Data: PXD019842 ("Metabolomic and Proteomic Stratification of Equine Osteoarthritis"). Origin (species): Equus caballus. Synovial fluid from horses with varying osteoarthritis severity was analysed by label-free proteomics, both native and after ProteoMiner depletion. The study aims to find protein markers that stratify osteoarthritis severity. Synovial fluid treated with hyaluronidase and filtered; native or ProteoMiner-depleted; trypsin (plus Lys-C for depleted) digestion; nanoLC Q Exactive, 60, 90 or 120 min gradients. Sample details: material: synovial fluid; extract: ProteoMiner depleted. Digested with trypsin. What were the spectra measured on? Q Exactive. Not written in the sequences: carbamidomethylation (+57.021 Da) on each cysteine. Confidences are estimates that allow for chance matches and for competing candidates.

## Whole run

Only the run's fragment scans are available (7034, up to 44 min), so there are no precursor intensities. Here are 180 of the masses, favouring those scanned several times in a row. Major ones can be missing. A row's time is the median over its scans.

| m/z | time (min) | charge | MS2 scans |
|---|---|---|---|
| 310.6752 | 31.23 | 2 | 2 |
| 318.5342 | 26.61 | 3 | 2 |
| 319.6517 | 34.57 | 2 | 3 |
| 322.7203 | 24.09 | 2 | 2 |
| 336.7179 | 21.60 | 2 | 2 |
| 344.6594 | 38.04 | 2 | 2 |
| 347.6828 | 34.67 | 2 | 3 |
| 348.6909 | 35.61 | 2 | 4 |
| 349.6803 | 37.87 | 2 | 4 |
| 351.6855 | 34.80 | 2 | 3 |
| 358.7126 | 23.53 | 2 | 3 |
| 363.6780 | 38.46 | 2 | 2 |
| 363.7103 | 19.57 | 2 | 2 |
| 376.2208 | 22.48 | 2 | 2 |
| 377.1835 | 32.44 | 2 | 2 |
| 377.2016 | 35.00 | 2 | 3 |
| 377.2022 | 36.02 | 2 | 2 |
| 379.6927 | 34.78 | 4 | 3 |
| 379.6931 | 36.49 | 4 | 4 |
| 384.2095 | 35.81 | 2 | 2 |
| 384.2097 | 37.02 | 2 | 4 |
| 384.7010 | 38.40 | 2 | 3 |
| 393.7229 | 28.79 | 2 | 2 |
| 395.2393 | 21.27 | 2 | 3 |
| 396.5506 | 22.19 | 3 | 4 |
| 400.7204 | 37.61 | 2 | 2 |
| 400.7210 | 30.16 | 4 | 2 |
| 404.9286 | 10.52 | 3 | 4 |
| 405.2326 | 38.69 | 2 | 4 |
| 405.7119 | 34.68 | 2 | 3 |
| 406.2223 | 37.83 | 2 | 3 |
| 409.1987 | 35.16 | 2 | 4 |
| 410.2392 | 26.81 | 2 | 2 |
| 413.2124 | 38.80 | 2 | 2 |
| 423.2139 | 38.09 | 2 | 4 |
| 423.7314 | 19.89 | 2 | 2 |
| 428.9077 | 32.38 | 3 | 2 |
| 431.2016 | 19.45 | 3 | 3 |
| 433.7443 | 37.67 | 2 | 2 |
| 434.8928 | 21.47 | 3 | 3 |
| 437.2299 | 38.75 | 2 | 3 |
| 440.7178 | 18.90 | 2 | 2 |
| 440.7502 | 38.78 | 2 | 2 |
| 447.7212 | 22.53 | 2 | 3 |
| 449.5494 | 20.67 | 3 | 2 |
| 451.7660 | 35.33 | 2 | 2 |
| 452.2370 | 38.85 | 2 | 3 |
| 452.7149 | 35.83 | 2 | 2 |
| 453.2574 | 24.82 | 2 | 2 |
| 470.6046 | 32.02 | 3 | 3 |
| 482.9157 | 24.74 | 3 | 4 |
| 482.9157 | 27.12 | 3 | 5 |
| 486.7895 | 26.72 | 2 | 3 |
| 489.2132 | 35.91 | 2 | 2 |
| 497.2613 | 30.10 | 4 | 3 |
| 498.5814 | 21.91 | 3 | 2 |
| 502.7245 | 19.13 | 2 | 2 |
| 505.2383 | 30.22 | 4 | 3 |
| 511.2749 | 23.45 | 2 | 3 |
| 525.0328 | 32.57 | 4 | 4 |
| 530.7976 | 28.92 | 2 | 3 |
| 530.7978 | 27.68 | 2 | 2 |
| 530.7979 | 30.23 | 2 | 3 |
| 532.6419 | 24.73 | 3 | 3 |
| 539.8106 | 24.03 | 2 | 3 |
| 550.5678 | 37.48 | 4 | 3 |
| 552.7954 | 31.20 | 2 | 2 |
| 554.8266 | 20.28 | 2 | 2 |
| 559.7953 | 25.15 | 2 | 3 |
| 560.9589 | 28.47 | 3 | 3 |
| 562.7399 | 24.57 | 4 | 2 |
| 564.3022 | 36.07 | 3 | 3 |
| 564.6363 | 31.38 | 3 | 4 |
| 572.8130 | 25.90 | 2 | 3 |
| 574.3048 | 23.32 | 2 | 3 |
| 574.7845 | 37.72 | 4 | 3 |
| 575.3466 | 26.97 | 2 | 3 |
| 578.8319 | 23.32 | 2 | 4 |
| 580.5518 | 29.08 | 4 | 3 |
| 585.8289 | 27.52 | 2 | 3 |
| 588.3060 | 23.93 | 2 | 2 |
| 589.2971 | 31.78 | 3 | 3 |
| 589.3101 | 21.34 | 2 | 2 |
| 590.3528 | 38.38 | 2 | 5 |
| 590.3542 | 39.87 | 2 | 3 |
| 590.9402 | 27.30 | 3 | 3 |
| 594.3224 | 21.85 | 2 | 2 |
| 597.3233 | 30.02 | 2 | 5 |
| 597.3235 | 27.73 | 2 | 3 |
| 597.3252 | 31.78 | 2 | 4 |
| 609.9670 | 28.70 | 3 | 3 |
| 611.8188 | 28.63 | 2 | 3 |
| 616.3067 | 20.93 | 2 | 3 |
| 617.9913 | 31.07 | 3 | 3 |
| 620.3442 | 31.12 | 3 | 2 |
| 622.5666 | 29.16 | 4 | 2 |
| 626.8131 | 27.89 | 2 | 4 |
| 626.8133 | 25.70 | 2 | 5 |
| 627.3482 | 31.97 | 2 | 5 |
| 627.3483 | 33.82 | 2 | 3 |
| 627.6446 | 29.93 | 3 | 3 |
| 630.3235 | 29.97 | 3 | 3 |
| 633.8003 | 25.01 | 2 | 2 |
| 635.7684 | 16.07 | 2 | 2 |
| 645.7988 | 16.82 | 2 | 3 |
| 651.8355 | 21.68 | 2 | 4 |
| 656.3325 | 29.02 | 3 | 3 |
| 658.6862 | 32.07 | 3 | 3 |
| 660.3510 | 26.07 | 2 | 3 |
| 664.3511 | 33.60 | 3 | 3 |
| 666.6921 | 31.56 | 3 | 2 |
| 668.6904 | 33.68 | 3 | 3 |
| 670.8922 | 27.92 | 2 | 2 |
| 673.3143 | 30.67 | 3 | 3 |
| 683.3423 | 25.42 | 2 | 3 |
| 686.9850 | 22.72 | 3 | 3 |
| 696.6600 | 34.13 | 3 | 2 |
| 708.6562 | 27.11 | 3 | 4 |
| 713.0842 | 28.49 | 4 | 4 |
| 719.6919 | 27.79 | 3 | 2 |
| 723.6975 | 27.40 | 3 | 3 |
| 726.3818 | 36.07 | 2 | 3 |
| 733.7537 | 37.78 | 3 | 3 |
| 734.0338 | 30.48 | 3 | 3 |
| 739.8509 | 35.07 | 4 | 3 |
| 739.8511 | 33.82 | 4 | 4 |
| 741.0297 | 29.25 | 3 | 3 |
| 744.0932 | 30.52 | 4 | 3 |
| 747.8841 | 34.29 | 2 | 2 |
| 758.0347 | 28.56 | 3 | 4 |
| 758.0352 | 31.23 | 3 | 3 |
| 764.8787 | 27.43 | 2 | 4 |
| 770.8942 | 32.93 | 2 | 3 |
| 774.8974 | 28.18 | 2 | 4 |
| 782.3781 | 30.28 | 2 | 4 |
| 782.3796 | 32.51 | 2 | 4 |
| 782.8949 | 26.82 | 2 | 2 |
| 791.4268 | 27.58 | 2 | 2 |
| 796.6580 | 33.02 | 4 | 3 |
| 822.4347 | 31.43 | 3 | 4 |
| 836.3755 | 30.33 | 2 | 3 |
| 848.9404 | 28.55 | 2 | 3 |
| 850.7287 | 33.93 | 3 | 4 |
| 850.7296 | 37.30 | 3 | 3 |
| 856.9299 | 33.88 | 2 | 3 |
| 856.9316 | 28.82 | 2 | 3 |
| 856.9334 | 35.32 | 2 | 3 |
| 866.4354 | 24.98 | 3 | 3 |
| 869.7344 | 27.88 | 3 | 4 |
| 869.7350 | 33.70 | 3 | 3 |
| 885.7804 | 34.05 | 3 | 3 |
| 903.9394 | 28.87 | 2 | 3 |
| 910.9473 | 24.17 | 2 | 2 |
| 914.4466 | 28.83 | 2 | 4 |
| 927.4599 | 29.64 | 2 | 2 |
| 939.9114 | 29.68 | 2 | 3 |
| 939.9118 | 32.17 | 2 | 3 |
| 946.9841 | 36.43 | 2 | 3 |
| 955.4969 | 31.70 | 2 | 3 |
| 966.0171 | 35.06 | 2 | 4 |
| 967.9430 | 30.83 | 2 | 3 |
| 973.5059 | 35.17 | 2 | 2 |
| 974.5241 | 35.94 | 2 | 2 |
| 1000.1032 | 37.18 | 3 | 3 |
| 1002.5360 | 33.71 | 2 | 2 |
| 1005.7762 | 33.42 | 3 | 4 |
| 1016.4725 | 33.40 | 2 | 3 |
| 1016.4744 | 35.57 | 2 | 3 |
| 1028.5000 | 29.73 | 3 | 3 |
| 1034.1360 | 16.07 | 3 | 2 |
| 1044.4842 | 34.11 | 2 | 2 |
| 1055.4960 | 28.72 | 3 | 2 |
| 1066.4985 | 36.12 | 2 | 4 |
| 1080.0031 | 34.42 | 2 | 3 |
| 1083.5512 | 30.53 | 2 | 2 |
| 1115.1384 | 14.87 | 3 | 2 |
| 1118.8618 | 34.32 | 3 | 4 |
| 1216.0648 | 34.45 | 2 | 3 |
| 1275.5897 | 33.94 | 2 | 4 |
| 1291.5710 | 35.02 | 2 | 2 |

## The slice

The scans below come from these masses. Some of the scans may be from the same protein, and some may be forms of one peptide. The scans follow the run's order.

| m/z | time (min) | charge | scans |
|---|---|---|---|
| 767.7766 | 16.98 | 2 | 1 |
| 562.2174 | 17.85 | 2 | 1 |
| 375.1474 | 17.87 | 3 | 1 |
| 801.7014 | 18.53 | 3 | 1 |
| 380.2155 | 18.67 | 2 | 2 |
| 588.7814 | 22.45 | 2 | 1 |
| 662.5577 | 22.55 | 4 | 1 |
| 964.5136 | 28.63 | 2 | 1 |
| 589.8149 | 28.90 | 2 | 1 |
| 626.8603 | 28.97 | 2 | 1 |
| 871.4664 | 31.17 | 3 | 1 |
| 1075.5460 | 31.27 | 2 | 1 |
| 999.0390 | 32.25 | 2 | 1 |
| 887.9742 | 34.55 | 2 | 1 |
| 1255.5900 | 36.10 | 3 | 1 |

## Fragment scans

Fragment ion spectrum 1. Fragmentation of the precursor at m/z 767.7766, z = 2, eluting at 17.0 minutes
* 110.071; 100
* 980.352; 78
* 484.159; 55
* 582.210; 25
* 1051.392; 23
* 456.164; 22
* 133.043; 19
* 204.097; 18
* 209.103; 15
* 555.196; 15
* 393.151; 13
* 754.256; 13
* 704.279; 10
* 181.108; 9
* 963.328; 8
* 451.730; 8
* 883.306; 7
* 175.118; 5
Candidates, best first: {"[+42.0106]-SGCHAPEGDCCSR": 0.99}
From: Methylthioribulose-1-phosphate dehydratase (APIP, F7AII2)
Marked peaks:
110.071 Imm-H
980.352 y8
484.159 b4
582.210 y4
1051.392 y9
456.164 a4
133.043 Imm-C(cam)
209.103 internal HA
555.196 b5
754.256 y6
181.108 internal HA-CO
963.328 y8-NH3
883.306 y7
175.118 y1

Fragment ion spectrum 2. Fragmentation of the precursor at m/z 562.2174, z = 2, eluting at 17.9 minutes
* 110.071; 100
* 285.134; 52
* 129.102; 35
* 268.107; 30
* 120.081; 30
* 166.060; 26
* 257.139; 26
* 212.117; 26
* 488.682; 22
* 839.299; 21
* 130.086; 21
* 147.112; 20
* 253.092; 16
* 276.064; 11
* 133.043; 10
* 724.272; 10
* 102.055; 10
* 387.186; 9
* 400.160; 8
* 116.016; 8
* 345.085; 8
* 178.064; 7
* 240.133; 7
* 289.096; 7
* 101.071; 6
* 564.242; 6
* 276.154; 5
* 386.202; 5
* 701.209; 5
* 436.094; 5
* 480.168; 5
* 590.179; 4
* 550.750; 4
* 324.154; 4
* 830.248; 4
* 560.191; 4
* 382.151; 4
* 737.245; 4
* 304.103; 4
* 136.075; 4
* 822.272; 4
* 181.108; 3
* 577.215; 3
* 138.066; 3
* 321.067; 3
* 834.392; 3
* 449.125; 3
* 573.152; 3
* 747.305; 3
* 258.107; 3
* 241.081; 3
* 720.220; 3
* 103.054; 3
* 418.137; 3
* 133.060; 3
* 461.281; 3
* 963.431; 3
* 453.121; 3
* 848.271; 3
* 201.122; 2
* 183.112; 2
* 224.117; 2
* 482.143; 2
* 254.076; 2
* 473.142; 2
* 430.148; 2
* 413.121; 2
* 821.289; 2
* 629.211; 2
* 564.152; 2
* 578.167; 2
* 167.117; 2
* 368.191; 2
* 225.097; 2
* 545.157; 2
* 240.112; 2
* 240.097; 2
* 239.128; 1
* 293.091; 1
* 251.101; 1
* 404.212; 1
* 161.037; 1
Candidates, best first: {"FHDCCQEK": 0.99}
From: Vitamin D-binding protein (GC, F6T0P6)
Marked peaks:
110.071 Imm-H
285.134 b2
129.102 y1-H2O
120.081 Imm-F
257.139 a2
488.682 y7 2+
839.299 y6
130.086 y1-NH3
147.112 y1
253.092 internal HD
276.064 internal DC
133.043 Imm-C(cam)
724.272 y5
102.055 Imm-E
387.186 y3-NH3
400.160 b3
289.096 internal CQ
101.071 Imm-Q
564.242 y4
276.154 y2
386.202 y3-H2O
436.094 internal DCC
560.191 b4
382.151 b3-H2O
822.272 y6-NH3
321.067 internal CC
449.125 internal CCQ
573.152 internal HDCC
258.107 internal QE
720.220 b5
418.137 internal CQE
848.271 b6
413.121 internal HDC
821.289 y6-H2O
564.152 internal DCCQ
578.167 internal CCQE
225.097 internal HD-CO
240.097 internal QE-H2O
404.212 y3

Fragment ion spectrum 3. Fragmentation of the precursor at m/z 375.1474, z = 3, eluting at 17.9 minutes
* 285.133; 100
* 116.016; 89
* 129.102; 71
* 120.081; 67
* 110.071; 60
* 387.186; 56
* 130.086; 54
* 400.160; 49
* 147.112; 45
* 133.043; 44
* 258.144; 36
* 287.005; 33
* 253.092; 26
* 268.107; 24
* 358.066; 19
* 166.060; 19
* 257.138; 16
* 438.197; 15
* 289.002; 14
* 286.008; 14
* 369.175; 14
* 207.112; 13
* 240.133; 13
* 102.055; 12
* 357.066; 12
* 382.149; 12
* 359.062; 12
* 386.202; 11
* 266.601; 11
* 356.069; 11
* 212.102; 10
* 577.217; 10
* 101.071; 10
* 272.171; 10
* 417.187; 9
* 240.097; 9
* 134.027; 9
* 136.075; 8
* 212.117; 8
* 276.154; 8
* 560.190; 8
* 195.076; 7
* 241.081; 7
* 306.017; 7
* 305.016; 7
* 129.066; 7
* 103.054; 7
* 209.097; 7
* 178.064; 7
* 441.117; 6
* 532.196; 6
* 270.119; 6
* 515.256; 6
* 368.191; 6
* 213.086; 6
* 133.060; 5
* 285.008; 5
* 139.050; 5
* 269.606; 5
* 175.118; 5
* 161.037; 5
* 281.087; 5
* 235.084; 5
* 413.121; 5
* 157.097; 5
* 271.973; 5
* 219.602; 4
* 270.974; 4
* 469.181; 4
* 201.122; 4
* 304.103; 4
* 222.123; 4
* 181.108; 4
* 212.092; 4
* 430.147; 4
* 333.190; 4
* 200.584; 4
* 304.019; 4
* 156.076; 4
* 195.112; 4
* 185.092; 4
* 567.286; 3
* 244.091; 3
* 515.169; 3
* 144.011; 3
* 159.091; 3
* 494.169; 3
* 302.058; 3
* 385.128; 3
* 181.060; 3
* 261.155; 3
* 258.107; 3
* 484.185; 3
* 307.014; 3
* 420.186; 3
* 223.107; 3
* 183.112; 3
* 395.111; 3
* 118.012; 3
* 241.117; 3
Same neutral mass as scan 2, in a different charge state and at about the same time. Shared peaks include scan 2's b2, b3, b4, y1 and y2.
Candidates, best first: {"FHDCCQEK": 0.95}
From: Vitamin D-binding protein (GC, F6T0P6)
Marked peaks:
285.133 b2
129.102 y1-H2O
120.081 Imm-F
110.071 Imm-H
387.186 y3-NH3
130.086 y1-NH3
400.160 b3
147.112 y1
133.043 Imm-C(cam)
258.144 y2-H2O
257.138 a2
102.055 Imm-E
382.149 b3-H2O
386.202 y3-H2O
101.071 Imm-Q
276.154 y2
560.190 b4
532.196 a4
413.121 internal HDC
200.584 b3 2+

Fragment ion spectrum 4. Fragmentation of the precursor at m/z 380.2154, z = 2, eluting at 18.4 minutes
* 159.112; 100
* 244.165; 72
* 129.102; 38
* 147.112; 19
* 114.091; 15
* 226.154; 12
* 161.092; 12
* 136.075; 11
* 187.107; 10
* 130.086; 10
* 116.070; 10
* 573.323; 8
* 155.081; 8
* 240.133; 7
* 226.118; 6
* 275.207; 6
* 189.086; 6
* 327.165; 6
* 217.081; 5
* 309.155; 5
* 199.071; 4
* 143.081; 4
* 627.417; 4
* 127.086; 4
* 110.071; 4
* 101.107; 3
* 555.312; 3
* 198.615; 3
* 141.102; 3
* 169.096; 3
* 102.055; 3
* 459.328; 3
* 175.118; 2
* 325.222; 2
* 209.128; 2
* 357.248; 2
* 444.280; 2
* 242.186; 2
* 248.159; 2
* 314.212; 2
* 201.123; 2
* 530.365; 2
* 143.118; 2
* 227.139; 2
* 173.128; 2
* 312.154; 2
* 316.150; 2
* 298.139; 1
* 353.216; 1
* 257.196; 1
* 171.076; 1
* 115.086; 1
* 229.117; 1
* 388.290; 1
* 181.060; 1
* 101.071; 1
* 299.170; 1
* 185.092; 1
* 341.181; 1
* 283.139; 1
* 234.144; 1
Candidates, best first: {"SVESIPK": 0.99}
From: Alcohol dehydrogenase class-3 (ADH5, P19854)
Marked peaks:
159.112 a2
244.165 y2
129.102 y1-H2O
147.112 y1
226.154 y2-H2O
187.107 b2
130.086 y1-NH3
573.323 y5
189.086 internal ES-CO
217.081 internal ES
199.071 internal ES-H2O
101.107 Imm-K
555.312 y5-H2O
169.096 b2-H2O
102.055 Imm-E
357.248 y3
444.280 y4
201.123 internal SI
227.139 y2-NH3
173.128 internal SI-CO
316.150 b3
298.139 b3-H2O
229.117 internal VE

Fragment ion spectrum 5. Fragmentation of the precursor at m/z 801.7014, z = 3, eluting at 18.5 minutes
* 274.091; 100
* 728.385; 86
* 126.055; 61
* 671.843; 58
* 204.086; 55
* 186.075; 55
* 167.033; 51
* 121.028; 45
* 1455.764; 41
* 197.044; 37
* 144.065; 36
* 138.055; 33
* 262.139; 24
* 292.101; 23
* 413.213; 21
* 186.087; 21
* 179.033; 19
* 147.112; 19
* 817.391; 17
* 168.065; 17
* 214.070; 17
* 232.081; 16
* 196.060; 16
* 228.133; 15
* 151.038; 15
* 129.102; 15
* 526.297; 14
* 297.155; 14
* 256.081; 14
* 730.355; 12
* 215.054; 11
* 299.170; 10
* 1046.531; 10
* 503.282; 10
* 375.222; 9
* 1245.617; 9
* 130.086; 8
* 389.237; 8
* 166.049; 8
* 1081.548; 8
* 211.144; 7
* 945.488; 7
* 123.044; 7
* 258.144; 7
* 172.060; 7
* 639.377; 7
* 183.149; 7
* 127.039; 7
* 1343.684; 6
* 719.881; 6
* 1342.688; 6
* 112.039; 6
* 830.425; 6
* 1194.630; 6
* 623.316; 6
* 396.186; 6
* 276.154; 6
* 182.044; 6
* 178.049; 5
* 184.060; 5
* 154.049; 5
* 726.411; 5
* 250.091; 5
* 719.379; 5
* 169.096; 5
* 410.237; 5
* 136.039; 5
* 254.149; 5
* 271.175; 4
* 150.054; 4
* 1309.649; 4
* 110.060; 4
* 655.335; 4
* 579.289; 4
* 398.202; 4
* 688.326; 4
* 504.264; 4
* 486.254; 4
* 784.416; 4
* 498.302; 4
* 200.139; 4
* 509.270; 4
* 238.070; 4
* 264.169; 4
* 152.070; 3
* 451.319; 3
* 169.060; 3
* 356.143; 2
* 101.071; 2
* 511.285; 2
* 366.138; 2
Candidates, best first: {"IPAQTKSPEEIDK and O-linked sugar of composition HexNAc1Hex1NeuAc2 (+947.323 Da), position not fixed by the fragments": 0.90}
From: Syndecan (SDC2, A0A9L0SMB2)
Marked peaks:
274.091 ox NeuAc-H2O
728.385 Y0 2+
671.843 y12 2+
204.086 ox HexNAc
186.075 ox HexNAc-H2O
1455.764 Y0
144.065 ox HexNAc fragment
138.055 ox HexNAc fragment
262.139 y2
292.101 ox NeuAc
147.112 y1
817.391 y7
168.065 ox HexNAc-2H2O
129.102 y1-H2O
526.297 internal PAQTK
297.155 internal PAQ
730.355 y6
1046.531 y9
375.222 y3
1245.617 y11
130.086 y1-NH3
1081.548 b10
211.144 b2
945.488 y8
639.377 b6
183.149 a2
1343.684 y12 isotope
1342.688 y12
1194.630 b11
623.316 y11 2+
726.411 b7
169.096 internal PA
410.237 b4
1309.649 b12
655.335 b12 2+
579.289 y10-NH3 2+
398.202 internal PAQT
504.264 y4
486.254 y4-H2O
264.169 b3-H2O
356.143 internal PEE
101.071 Imm-Q
511.285 b5
366.138 ox HexHexNAc

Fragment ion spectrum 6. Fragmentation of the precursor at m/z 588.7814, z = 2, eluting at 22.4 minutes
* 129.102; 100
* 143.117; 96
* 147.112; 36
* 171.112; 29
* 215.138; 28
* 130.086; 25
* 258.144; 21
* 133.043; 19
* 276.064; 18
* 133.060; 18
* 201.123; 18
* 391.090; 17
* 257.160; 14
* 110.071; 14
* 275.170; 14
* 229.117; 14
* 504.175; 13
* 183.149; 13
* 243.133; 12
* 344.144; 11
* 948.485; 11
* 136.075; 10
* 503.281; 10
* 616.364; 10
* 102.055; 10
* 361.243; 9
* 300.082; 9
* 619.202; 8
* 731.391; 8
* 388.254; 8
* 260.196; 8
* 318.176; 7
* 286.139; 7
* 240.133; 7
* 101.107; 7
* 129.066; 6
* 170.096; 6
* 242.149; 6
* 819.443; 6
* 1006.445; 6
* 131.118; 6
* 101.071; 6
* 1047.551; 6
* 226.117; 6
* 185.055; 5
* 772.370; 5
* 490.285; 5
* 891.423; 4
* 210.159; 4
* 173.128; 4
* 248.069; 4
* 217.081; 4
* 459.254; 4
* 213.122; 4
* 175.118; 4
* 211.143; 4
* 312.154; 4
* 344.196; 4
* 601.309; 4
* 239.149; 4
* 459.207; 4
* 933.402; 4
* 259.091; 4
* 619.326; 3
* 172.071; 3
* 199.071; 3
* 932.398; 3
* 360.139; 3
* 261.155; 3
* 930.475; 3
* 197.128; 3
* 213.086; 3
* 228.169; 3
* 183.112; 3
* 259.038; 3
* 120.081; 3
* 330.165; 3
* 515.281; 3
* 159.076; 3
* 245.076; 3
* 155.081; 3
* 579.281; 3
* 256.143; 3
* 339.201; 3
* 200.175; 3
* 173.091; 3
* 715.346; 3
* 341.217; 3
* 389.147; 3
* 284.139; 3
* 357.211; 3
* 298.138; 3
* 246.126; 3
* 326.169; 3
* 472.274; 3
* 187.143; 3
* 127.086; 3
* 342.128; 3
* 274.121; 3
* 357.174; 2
Candidates, best first: {"GLDCDIDIQK": 0.99}
From: Tyrosine-protein phosphatase non-receptor type (PTPN6, F6U9W6)
Marked peaks:
129.102 y1-H2O
143.117 a2
147.112 y1
171.112 b2
130.086 y1-NH3
258.144 a3
133.043 Imm-C(cam)
391.090 internal DCD
257.160 y2-H2O
275.170 y2
504.175 internal LDCD
344.144 internal DID
503.281 y4
616.364 y5
731.391 y6
388.254 y3
286.139 b3
101.107 Imm-K
1006.445 y8
101.071 Imm-Q
891.423 y7
389.147 internal LDC
357.174 internal DIQ
Probable second peptide in the scan: KVESLEETLK [z=2] - b2 228.169, y2 260.196, b3 357.211, y3 361.243, y4 490.285, y5 619.326, y7 819.443, y8 948.485, y9 1047.551

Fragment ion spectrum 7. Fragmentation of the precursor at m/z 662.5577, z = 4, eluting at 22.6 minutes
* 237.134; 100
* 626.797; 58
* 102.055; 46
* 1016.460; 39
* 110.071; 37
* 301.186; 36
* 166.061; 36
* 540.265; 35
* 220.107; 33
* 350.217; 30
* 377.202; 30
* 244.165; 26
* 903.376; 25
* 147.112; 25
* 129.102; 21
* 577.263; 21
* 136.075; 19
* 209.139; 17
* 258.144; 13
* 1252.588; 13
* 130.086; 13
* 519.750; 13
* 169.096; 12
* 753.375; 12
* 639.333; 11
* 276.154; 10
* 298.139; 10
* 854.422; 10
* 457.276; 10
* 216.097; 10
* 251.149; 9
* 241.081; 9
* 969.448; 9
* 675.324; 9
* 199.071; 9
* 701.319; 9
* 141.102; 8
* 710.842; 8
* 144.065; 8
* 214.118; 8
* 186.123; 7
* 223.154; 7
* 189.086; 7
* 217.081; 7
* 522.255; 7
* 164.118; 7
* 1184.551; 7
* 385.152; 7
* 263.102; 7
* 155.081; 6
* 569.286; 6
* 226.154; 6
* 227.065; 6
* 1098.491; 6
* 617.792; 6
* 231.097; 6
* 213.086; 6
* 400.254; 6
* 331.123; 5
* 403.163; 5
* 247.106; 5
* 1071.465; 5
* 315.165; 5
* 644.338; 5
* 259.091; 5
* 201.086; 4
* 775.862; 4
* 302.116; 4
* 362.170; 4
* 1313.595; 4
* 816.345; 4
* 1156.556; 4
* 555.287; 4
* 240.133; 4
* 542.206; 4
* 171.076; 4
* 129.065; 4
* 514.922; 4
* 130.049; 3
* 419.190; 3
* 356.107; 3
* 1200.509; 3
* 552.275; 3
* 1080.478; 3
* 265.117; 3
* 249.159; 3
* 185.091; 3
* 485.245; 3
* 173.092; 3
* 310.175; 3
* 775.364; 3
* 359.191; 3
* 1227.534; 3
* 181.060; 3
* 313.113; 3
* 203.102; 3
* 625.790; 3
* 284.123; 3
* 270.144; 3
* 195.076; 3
Candidates, best first: {"VHLSDSERNVDPAEEDTNVYTEK": 0.99}
From: Syndecan (SDC2, A0A9L0SMB2)
Marked peaks:
237.134 b2
626.797 b11 2+
102.055 Imm-E
110.071 Imm-H
540.265 y4
350.217 b3
377.202 y3
147.112 y1
129.102 y1-H2O
136.075 Imm-Y
209.139 a2
258.144 y2-H2O
1252.588 b11
130.086 y1-NH3
519.750 b9 2+
169.096 internal PA
753.375 y6
639.333 y5
276.154 y2
298.139 internal PAE
854.422 y7
216.097 internal TN
251.149 internal HL
241.081 internal EE-H2O
969.448 y8
675.324 b12 2+
199.071 internal SE-H2O
141.102 internal PA-CO
710.842 b13 2+
214.118 internal NV
186.123 internal NV-CO
223.154 internal HL-CO
189.086 internal SE-CO
217.081 internal SE
522.255 y4-H2O
569.286 b10 2+
1098.491 y9
617.792 b11-H2O 2+
231.097 internal TE
213.086 internal DP
331.123 internal DTN
247.106 internal YT-H2O
315.165 internal TNV
259.091 internal EE
201.086 internal AE
775.862 b14 2+ isotope
542.206 internal PAEED
552.275 b5
1080.478 y9-H2O
265.117 internal YT
185.091 internal DP-CO
485.245 internal RNVD
173.092 internal AE-CO
775.364 b14 2+
359.191 y3-H2O
1227.534 y10
313.113 internal DTN-H2O
203.102 internal TE-CO
284.123 internal DPA

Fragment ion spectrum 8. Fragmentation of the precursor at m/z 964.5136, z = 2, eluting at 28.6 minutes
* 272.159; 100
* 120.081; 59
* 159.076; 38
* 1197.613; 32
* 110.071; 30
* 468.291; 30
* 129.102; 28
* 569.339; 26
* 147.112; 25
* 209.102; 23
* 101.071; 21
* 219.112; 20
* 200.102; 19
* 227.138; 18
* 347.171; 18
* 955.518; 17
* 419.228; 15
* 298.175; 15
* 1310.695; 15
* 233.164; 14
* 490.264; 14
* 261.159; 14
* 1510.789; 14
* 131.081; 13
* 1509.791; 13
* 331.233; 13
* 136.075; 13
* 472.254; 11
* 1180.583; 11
Candidates, best first: {"SALFAQINQGESITHALK": 0.99}
From: Adenylyl cyclase-associated protein (A0A9L0R5P4)
Marked peaks:
272.159 b3
120.081 Imm-F
159.076 b2
1197.613 y11
110.071 Imm-H
468.291 y4
129.102 y1-H2O
569.339 y5
147.112 y1
209.102 internal HA
101.071 Imm-Q
219.112 internal FA
200.102 internal AQ
347.171 internal FAQ
955.518 y9
419.228 b4
1310.695 y12
233.164 internal LF-CO
490.264 b5
261.159 internal LF
1510.789 y14 isotope
131.081 a2
1509.791 y14
331.233 y3
472.254 b5-H2O
1180.583 y11-NH3

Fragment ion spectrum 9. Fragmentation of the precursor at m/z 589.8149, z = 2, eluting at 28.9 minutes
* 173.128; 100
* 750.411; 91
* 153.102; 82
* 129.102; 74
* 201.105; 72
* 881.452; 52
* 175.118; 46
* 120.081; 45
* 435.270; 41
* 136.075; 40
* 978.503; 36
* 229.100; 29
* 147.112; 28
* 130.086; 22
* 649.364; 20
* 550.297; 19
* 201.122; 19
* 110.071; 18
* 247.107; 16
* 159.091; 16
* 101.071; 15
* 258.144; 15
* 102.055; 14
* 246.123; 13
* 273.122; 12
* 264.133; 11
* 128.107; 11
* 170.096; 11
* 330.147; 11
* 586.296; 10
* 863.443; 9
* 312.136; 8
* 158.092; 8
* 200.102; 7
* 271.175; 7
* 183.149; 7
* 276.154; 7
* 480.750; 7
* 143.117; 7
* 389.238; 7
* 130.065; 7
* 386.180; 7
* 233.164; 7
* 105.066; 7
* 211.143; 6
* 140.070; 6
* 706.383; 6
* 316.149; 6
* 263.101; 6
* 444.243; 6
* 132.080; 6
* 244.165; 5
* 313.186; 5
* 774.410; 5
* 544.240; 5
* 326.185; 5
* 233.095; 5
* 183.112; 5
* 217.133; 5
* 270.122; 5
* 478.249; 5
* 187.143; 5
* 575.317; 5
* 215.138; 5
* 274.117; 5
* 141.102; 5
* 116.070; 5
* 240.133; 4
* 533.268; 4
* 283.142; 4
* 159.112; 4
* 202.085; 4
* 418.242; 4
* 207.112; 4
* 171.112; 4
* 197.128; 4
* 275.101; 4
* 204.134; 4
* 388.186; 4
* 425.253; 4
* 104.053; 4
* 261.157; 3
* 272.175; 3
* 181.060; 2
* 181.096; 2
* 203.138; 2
Candidates, best first: {"SIPMTVDFIR": 0.99}
From: Hypoxanthine phosphoribosyltransferase (HPRT1, F6SZG4)
Marked peaks:
173.128 a2
750.411 y6
201.105 internal PM-CO
881.452 y7
175.118 y1
120.081 Imm-F
435.270 y3
978.503 y8
229.100 internal PM
649.364 y5
550.297 y4
201.122 b2
330.147 internal PMT
863.443 y7-H2O
312.136 internal PMT-H2O
158.092 y1-NH3
271.175 y2-NH3
183.149 internal IP-CO
480.750 y8-H2O 2+
233.164 internal FI-CO
211.143 internal IP
316.149 internal TVD
263.101 internal DF
544.240 internal PMTVD
233.095 internal MT
183.112 b2-H2O
533.268 y4-NH3
418.242 y3-NH3
104.053 Imm-M
261.157 internal FI

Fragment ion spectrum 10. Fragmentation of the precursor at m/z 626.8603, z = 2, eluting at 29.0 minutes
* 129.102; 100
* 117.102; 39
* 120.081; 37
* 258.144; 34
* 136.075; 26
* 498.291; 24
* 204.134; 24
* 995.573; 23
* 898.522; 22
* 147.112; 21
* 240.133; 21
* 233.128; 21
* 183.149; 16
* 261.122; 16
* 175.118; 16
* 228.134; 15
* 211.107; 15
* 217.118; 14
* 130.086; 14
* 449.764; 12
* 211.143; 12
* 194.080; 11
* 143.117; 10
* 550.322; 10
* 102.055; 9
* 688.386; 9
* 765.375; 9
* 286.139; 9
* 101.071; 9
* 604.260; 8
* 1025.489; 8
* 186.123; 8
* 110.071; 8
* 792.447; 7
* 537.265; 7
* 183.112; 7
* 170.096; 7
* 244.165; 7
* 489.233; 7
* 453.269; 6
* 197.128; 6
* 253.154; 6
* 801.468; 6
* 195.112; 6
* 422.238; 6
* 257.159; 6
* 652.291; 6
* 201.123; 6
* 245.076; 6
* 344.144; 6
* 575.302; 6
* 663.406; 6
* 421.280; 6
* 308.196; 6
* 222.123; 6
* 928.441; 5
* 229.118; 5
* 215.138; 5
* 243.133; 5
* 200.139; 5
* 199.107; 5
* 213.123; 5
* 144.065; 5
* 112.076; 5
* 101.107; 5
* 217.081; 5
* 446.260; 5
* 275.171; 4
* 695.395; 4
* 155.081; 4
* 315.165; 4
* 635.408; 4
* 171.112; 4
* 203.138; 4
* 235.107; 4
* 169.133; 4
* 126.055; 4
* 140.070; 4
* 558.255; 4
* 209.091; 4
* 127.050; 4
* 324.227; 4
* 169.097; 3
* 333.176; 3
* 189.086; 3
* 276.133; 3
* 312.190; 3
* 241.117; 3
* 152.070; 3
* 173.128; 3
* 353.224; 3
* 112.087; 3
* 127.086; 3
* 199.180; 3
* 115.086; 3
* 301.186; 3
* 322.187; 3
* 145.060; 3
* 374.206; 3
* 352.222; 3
Candidates, best first: {"KEPPLLELEGK": 0.99}
From: Adenylyl cyclase-associated protein (A0A9L0R5P4)
Marked peaks:
129.102 y1-H2O
258.144 b2
498.291 y9 2+
204.134 y2
995.573 y9
898.522 y8
147.112 y1
240.133 b2-H2O
130.086 y1-NH3
449.764 y8 2+
550.322 internal PPLLE
102.055 Imm-E
688.386 y6
186.123 y2-H2O
453.269 internal PLLE
801.468 y7
575.302 y5
663.406 internal PPLLEL
421.280 internal PPLL
308.196 internal PPL
101.107 a1
446.260 y4
695.395 internal PLLELE
315.165 y3-H2O
324.227 internal PLL
333.176 y3
241.117 b2-NH3

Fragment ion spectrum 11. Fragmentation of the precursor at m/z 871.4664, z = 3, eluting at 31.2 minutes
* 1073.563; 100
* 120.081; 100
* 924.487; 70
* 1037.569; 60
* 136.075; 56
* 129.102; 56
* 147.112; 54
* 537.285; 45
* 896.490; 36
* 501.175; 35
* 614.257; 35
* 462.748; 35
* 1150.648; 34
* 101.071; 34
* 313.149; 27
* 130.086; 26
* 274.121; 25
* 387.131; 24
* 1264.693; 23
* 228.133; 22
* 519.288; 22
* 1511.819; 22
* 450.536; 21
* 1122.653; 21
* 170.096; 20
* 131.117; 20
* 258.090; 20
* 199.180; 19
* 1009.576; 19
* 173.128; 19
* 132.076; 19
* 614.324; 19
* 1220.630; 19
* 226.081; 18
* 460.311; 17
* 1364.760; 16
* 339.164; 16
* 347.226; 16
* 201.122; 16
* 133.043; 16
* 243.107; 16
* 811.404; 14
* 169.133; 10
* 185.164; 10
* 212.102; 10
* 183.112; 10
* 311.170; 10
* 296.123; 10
Candidates, best first: {"LSQERPNVLLNQFPCENLLTVK": 0.99}
From: Tubulin tyrosine ligase like 12 (TTLL12, F6WRP1)
Marked peaks:
1073.563 y9
120.081 Imm-F
924.487 b8
1037.569 b9
129.102 y1-H2O
147.112 y1
537.285 y9 2+
896.490 a8
501.175 internal PCEN
614.257 internal PCENL
462.748 b8 2+
1150.648 b10
101.071 Imm-Q
130.086 y1-NH3
387.131 internal PCE
1264.693 b11
228.133 internal LN
519.288 b9 2+
1122.653 a10
258.090 internal PC
1009.576 a9
173.128 a2
614.324 b5
1220.630 y10
460.311 y4
347.226 y3
201.122 b2
133.043 Imm-C(cam)
243.107 internal NQ
212.102 internal PN
183.112 b2-H2O
311.170 b3-H2O

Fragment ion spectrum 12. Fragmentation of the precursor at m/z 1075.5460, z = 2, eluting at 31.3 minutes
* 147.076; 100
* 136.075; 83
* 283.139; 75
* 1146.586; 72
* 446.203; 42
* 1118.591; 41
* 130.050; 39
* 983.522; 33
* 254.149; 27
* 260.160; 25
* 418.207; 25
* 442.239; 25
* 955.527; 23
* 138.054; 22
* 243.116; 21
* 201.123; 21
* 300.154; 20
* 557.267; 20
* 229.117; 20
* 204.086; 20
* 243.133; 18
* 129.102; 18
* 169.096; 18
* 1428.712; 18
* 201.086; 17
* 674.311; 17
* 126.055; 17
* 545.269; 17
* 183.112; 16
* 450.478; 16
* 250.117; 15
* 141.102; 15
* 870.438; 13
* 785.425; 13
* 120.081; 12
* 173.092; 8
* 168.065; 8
Candidates, best first: {"GRLDNGTVGLYPANYVEAIQ": 0.90}
From: Protein kinase C and casein kinase substrate in neurons 2 (PACSIN2, A0A9L0T362)
Marked peaks:
147.076 y1
136.075 Imm-Y
283.139 internal PAN
1146.586 b11
446.203 internal YPAN
1118.591 a11
130.050 y1-NH3
983.522 b10
260.160 y2
442.239 b4
955.527 a10
201.123 internal TV
300.154 internal VEA
229.117 internal LD
243.133 y2-NH3
169.096 internal PA
1428.712 b14
201.086 internal EA
674.311 internal PANYVE
545.269 internal PANYV
183.112 internal TV-H2O
141.102 internal PA-CO
870.438 b9
173.092 internal EA-CO

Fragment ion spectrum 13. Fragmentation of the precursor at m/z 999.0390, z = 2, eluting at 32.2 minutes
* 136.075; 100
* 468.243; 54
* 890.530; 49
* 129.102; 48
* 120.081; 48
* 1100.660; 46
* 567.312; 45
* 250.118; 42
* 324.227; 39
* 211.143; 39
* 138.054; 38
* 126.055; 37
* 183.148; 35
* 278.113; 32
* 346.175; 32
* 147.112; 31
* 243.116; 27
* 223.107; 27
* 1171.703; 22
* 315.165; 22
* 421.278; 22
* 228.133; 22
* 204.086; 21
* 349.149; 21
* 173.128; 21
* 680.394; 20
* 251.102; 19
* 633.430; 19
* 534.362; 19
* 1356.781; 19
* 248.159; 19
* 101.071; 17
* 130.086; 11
Candidates, best first: {"YSINYGQAPLPLLVGYTK": 0.99}
From: Vitamin D-binding protein (GC, F6T0P6)
Marked peaks:
136.075 Imm-Y
468.243 y4
890.530 y8
129.102 y1-H2O
1100.660 y10
567.312 y5
250.118 internal NY-CO
324.227 internal LPL
211.143 internal PL
183.148 internal PL-CO
278.113 internal NY
346.175 b3-H2O
147.112 y1
223.107 a2
1171.703 y11
315.165 internal SIN
421.278 internal PLPL
228.133 internal IN
349.149 internal YGQ
680.394 y6
251.102 b2
633.430 internal PLPLLV
534.362 internal PLPLL
1356.781 y13
248.159 y2
101.071 Imm-Q
130.086 y1-NH3

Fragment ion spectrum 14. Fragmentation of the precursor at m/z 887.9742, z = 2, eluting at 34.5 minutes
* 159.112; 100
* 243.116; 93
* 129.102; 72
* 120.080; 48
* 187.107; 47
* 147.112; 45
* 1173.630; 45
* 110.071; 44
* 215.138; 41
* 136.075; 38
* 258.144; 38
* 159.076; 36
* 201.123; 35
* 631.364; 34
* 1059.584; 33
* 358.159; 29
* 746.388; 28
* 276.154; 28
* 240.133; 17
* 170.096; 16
Candidates, best first: {"SVGTGTVNSLLDELLEK": 0.90}
From: Caspase-1 (CASP1, Q9TV13)
Marked peaks:
159.112 a2
129.102 y1-H2O
187.107 b2
147.112 y1
1173.630 y10
258.144 y2-H2O
159.076 internal GT
201.123 internal TV
631.364 y5
1059.584 y9
358.159 internal LDE
746.388 y6
276.154 y2

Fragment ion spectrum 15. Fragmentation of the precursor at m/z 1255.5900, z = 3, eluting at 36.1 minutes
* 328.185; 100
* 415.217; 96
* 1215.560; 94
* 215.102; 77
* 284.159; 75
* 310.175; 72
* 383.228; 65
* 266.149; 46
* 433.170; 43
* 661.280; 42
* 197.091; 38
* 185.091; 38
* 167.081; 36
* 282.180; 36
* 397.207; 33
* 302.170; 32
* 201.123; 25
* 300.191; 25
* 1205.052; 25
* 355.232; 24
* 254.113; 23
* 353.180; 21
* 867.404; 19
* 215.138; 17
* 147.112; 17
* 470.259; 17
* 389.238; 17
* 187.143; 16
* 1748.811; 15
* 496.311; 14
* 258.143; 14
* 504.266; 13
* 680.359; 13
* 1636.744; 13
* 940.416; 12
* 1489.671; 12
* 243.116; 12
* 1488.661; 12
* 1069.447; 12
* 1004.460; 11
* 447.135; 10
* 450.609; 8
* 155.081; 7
Candidates, best first: {"[+42.0106]-ATLSPSVVISDDEPGYDLDLFCIPNHYAEDLEK": 0.90}
From: Hypoxanthine phosphoribosyltransferase (HPRT1, F6SZG4)
Marked peaks:
328.185 b3
415.217 b4
1215.560 y10
215.102 b2
284.159 internal PSV
310.175 b3-H2O
383.228 internal PSVV
266.149 internal PSV-H2O
433.170 internal PGYD
661.280 internal PGYDLD
197.091 b2-H2O
185.091 internal SP
167.081 internal SP-H2O
397.207 b4-H2O
302.170 internal TLS
201.123 internal LS
300.191 a3
1205.052 y20 2+
867.404 y7
215.138 internal TL
147.112 y1
389.238 y3
187.143 internal TL-CO
1748.811 y14
496.311 internal PSVVI
258.143 y2-H2O
504.266 y4
680.359 b7-H2O
1489.671 y12 isotope
1488.661 y12
1004.460 y8
447.135 internal SDDE
155.081 internal PG

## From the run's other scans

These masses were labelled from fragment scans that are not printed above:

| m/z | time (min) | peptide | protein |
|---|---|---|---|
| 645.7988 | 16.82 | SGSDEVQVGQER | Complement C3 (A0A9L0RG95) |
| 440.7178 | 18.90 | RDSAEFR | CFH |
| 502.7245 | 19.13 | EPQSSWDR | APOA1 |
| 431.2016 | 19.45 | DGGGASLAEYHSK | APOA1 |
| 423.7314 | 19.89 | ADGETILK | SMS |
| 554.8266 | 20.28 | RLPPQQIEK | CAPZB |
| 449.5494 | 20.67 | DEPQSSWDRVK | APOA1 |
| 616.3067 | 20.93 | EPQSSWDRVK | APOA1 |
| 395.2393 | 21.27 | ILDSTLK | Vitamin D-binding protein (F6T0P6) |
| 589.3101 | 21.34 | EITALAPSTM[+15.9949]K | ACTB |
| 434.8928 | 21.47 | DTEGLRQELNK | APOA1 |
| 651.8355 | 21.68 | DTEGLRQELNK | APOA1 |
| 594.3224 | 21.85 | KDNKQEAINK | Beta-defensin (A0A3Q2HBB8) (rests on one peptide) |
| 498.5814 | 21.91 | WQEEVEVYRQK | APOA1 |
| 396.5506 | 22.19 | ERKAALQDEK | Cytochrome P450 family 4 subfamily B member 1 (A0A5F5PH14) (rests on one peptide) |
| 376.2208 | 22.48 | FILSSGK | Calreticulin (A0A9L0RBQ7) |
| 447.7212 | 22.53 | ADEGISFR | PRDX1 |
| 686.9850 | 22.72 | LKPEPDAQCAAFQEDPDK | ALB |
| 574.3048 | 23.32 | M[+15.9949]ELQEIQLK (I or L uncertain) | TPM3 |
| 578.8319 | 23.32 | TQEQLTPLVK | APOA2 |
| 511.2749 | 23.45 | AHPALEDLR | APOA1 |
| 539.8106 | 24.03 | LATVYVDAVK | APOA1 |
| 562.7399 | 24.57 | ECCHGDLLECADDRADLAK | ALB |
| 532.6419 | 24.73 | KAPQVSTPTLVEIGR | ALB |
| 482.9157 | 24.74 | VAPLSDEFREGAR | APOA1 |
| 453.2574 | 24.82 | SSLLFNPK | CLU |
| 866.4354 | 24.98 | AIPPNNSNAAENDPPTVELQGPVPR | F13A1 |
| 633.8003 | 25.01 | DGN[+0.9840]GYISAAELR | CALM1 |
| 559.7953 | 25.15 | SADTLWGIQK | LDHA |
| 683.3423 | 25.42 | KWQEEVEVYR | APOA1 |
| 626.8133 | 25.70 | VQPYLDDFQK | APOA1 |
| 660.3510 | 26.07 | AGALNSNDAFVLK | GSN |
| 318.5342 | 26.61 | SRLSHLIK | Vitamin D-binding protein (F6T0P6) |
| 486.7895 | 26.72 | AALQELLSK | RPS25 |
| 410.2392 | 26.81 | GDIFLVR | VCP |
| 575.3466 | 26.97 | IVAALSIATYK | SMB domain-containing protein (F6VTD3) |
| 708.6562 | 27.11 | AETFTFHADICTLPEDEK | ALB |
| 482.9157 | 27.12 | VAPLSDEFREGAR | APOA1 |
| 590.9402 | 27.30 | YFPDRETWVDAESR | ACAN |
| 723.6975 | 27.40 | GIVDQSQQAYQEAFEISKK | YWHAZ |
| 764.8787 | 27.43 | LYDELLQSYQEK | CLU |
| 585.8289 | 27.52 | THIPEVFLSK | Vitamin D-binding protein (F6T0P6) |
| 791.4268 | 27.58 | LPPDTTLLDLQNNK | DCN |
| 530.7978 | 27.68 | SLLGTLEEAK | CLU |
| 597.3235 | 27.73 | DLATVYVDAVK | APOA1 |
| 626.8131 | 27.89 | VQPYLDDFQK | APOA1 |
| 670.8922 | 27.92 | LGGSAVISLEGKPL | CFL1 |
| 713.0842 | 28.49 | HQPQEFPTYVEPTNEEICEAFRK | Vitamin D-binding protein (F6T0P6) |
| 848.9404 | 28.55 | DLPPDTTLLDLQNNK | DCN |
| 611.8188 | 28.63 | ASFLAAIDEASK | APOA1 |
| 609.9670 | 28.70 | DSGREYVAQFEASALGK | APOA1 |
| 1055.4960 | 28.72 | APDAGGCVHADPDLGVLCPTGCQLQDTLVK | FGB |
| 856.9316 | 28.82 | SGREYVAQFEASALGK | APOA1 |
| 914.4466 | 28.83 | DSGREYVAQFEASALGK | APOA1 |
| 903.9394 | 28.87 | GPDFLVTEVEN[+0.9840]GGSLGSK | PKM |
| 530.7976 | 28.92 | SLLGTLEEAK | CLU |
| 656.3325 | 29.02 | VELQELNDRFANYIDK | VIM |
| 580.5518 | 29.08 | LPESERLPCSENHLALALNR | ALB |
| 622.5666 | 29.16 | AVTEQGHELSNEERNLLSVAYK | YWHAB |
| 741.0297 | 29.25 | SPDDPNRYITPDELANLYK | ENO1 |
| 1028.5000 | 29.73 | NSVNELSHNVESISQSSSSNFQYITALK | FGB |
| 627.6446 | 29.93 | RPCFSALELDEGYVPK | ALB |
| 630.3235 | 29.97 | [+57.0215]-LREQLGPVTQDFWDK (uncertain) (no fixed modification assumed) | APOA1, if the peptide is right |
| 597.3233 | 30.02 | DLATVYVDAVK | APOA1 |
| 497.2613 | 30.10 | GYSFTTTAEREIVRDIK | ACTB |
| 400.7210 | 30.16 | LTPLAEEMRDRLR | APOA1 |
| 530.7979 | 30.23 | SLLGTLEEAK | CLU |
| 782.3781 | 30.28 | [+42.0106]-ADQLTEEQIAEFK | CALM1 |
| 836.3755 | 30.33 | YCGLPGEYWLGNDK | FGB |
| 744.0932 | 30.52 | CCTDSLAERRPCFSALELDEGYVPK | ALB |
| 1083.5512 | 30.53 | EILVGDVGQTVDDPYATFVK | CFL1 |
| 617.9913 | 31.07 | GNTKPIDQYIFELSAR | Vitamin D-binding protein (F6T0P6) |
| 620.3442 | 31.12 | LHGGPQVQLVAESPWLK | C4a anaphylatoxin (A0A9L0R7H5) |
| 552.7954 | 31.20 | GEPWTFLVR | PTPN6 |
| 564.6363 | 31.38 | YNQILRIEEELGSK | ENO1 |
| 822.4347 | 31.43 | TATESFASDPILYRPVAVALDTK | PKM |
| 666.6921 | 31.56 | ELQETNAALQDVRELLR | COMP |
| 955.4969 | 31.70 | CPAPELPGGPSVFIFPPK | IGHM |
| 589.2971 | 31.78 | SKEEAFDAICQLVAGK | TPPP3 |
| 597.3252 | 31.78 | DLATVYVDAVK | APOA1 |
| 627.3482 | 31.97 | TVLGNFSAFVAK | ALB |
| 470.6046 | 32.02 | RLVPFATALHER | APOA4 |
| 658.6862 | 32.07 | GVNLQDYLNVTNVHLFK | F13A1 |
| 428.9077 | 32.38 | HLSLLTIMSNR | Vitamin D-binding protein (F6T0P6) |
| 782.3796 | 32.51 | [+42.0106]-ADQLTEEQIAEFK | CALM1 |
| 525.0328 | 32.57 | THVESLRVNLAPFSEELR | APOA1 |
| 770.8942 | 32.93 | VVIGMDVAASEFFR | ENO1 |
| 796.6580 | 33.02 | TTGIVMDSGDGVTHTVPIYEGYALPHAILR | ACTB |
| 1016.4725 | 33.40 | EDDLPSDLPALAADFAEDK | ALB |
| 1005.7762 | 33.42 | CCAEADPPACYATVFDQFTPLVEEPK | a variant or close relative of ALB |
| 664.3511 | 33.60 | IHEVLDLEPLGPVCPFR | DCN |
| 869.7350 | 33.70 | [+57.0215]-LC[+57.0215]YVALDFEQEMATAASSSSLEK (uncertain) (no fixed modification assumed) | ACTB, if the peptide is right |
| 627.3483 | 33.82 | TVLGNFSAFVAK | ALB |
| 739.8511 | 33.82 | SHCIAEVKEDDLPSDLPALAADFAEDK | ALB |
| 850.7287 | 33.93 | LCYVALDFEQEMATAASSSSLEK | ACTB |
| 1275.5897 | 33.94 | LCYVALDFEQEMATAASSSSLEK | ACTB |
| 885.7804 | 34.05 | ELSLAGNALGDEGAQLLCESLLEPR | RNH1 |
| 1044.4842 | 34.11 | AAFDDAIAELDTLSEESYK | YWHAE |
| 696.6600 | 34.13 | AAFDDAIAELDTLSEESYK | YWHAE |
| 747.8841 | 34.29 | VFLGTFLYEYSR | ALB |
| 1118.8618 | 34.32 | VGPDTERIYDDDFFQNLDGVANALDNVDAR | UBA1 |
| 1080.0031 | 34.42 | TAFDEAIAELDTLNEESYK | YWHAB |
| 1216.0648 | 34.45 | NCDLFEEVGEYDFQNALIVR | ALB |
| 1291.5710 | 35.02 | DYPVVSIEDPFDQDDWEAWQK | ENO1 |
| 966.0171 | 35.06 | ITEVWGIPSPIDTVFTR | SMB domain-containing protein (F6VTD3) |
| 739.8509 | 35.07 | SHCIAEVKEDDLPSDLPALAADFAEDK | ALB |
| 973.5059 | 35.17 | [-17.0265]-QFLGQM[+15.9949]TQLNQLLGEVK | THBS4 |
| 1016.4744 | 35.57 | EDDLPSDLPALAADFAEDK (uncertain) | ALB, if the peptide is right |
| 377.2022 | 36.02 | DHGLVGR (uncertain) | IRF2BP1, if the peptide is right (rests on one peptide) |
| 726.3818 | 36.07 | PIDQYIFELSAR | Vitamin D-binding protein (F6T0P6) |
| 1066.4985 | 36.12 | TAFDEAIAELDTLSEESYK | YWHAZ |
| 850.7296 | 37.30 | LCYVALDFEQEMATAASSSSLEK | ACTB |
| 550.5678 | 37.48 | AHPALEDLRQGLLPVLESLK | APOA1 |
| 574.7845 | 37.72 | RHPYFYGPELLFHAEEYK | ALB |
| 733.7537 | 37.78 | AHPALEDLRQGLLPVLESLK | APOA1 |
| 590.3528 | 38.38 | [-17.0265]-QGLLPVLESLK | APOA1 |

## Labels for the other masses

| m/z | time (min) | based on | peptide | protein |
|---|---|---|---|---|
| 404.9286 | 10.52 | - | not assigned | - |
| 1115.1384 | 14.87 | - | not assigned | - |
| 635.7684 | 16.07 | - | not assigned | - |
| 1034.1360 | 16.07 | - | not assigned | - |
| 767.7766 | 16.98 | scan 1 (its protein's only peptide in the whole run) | [+42.0106]-SGCHAPEGDCCSR | APIP (rests on one peptide) |
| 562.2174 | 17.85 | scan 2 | FHDCCQEK | Vitamin D-binding protein (F6T0P6) |
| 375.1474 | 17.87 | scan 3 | FHDCCQEK | Vitamin D-binding protein (F6T0P6) |
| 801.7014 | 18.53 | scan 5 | IPAQTKSPEEIDK and O-linked sugar of composition HexNAc1Hex1NeuAc2 (+947.323 Da), position not fixed by the fragments | SDC2 |
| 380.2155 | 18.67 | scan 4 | SVESIPK | ADH5 |
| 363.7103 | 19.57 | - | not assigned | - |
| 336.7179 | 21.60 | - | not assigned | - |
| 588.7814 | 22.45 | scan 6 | GLDCDIDIQK | PTPN6 |
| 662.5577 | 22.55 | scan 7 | VHLSDSERNVDPAEEDTNVYTEK | SDC2 |
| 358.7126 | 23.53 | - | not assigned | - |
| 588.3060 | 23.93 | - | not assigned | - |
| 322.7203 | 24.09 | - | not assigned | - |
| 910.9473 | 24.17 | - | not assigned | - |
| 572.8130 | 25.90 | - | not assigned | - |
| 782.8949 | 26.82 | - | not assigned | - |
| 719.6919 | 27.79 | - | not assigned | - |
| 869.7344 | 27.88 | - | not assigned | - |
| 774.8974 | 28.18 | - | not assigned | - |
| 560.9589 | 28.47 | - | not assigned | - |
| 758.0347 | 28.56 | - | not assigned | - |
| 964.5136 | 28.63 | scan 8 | SALFAQINQGESITHALK | Adenylyl cyclase-associated protein (A0A9L0R5P4) |
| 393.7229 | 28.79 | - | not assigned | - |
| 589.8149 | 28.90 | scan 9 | SIPMTVDFIR | HPRT1 |
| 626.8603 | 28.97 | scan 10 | KEPPLLELEGK | Adenylyl cyclase-associated protein (A0A9L0R5P4) |
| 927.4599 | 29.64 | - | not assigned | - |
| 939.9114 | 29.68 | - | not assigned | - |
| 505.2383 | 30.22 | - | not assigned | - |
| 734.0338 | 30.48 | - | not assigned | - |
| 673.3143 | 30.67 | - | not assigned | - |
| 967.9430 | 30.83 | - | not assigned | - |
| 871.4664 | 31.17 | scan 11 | LSQERPNVLLNQFPCENLLTVK | TTLL12 |
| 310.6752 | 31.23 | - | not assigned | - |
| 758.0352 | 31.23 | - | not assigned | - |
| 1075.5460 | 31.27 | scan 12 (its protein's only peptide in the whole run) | GRLDNGTVGLYPANYVEAIQ | PACSIN2 (rests on one peptide) |
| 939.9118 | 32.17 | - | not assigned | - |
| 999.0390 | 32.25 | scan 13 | YSINYGQAPLPLLVGYTK | Vitamin D-binding protein (F6T0P6) |
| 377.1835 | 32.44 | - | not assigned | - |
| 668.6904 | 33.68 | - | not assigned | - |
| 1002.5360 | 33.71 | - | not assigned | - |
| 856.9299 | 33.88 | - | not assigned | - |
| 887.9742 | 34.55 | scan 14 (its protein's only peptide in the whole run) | SVGTGTVNSLLDELLEK | CASP1 (rests on one peptide) |
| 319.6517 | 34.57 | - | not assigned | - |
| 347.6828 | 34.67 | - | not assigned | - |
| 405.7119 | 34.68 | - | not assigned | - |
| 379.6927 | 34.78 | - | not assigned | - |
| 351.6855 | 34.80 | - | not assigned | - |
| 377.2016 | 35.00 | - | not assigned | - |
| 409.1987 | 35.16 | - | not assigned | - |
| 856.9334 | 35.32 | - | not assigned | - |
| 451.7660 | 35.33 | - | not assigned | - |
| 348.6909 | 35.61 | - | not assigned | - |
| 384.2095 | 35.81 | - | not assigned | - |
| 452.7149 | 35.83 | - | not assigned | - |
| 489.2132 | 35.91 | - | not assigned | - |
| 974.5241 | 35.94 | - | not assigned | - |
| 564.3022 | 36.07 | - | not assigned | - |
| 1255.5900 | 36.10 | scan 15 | [+42.0106]-ATLSPSVVISDDEPGYDLDLFCIPNHYAEDLEK | HPRT1 |
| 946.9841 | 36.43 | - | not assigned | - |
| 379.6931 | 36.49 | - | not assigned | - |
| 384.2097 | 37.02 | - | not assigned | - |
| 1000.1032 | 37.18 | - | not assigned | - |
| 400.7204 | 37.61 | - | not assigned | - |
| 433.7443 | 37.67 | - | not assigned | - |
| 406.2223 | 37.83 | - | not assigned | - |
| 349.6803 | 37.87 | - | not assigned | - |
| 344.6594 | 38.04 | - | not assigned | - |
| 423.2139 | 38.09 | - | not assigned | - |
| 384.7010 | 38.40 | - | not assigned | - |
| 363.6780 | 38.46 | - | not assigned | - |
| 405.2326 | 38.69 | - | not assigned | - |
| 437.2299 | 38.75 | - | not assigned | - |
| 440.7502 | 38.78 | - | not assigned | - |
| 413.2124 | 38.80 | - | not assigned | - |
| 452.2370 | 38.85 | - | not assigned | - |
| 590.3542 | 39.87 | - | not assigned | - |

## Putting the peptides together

- Scans 2, 3 and 13: 2 peptides of Vitamin D-binding protein (GC, F6T0P6). These scans cover residues 177-194 and 310-317 of its 488 residues.
- Scans 5 and 7: 2 peptides of Syndecan (SDC2, A0A9L0SMB2). These scans cover residues 138-150 and 153-175 of its 242 residues.
- Scans 8 and 10: 2 peptides of Adenylyl cyclase-associated protein (A0A9L0R5P4). These scans cover residues 272-289 and 334-344 of its 492 residues.
- Scans 9 and 15: 2 peptides of Hypoxanthine phosphoribosyltransferase (HPRT1, F6SZG4). These scans cover residues 2-34 and 92-101 of its 224 residues.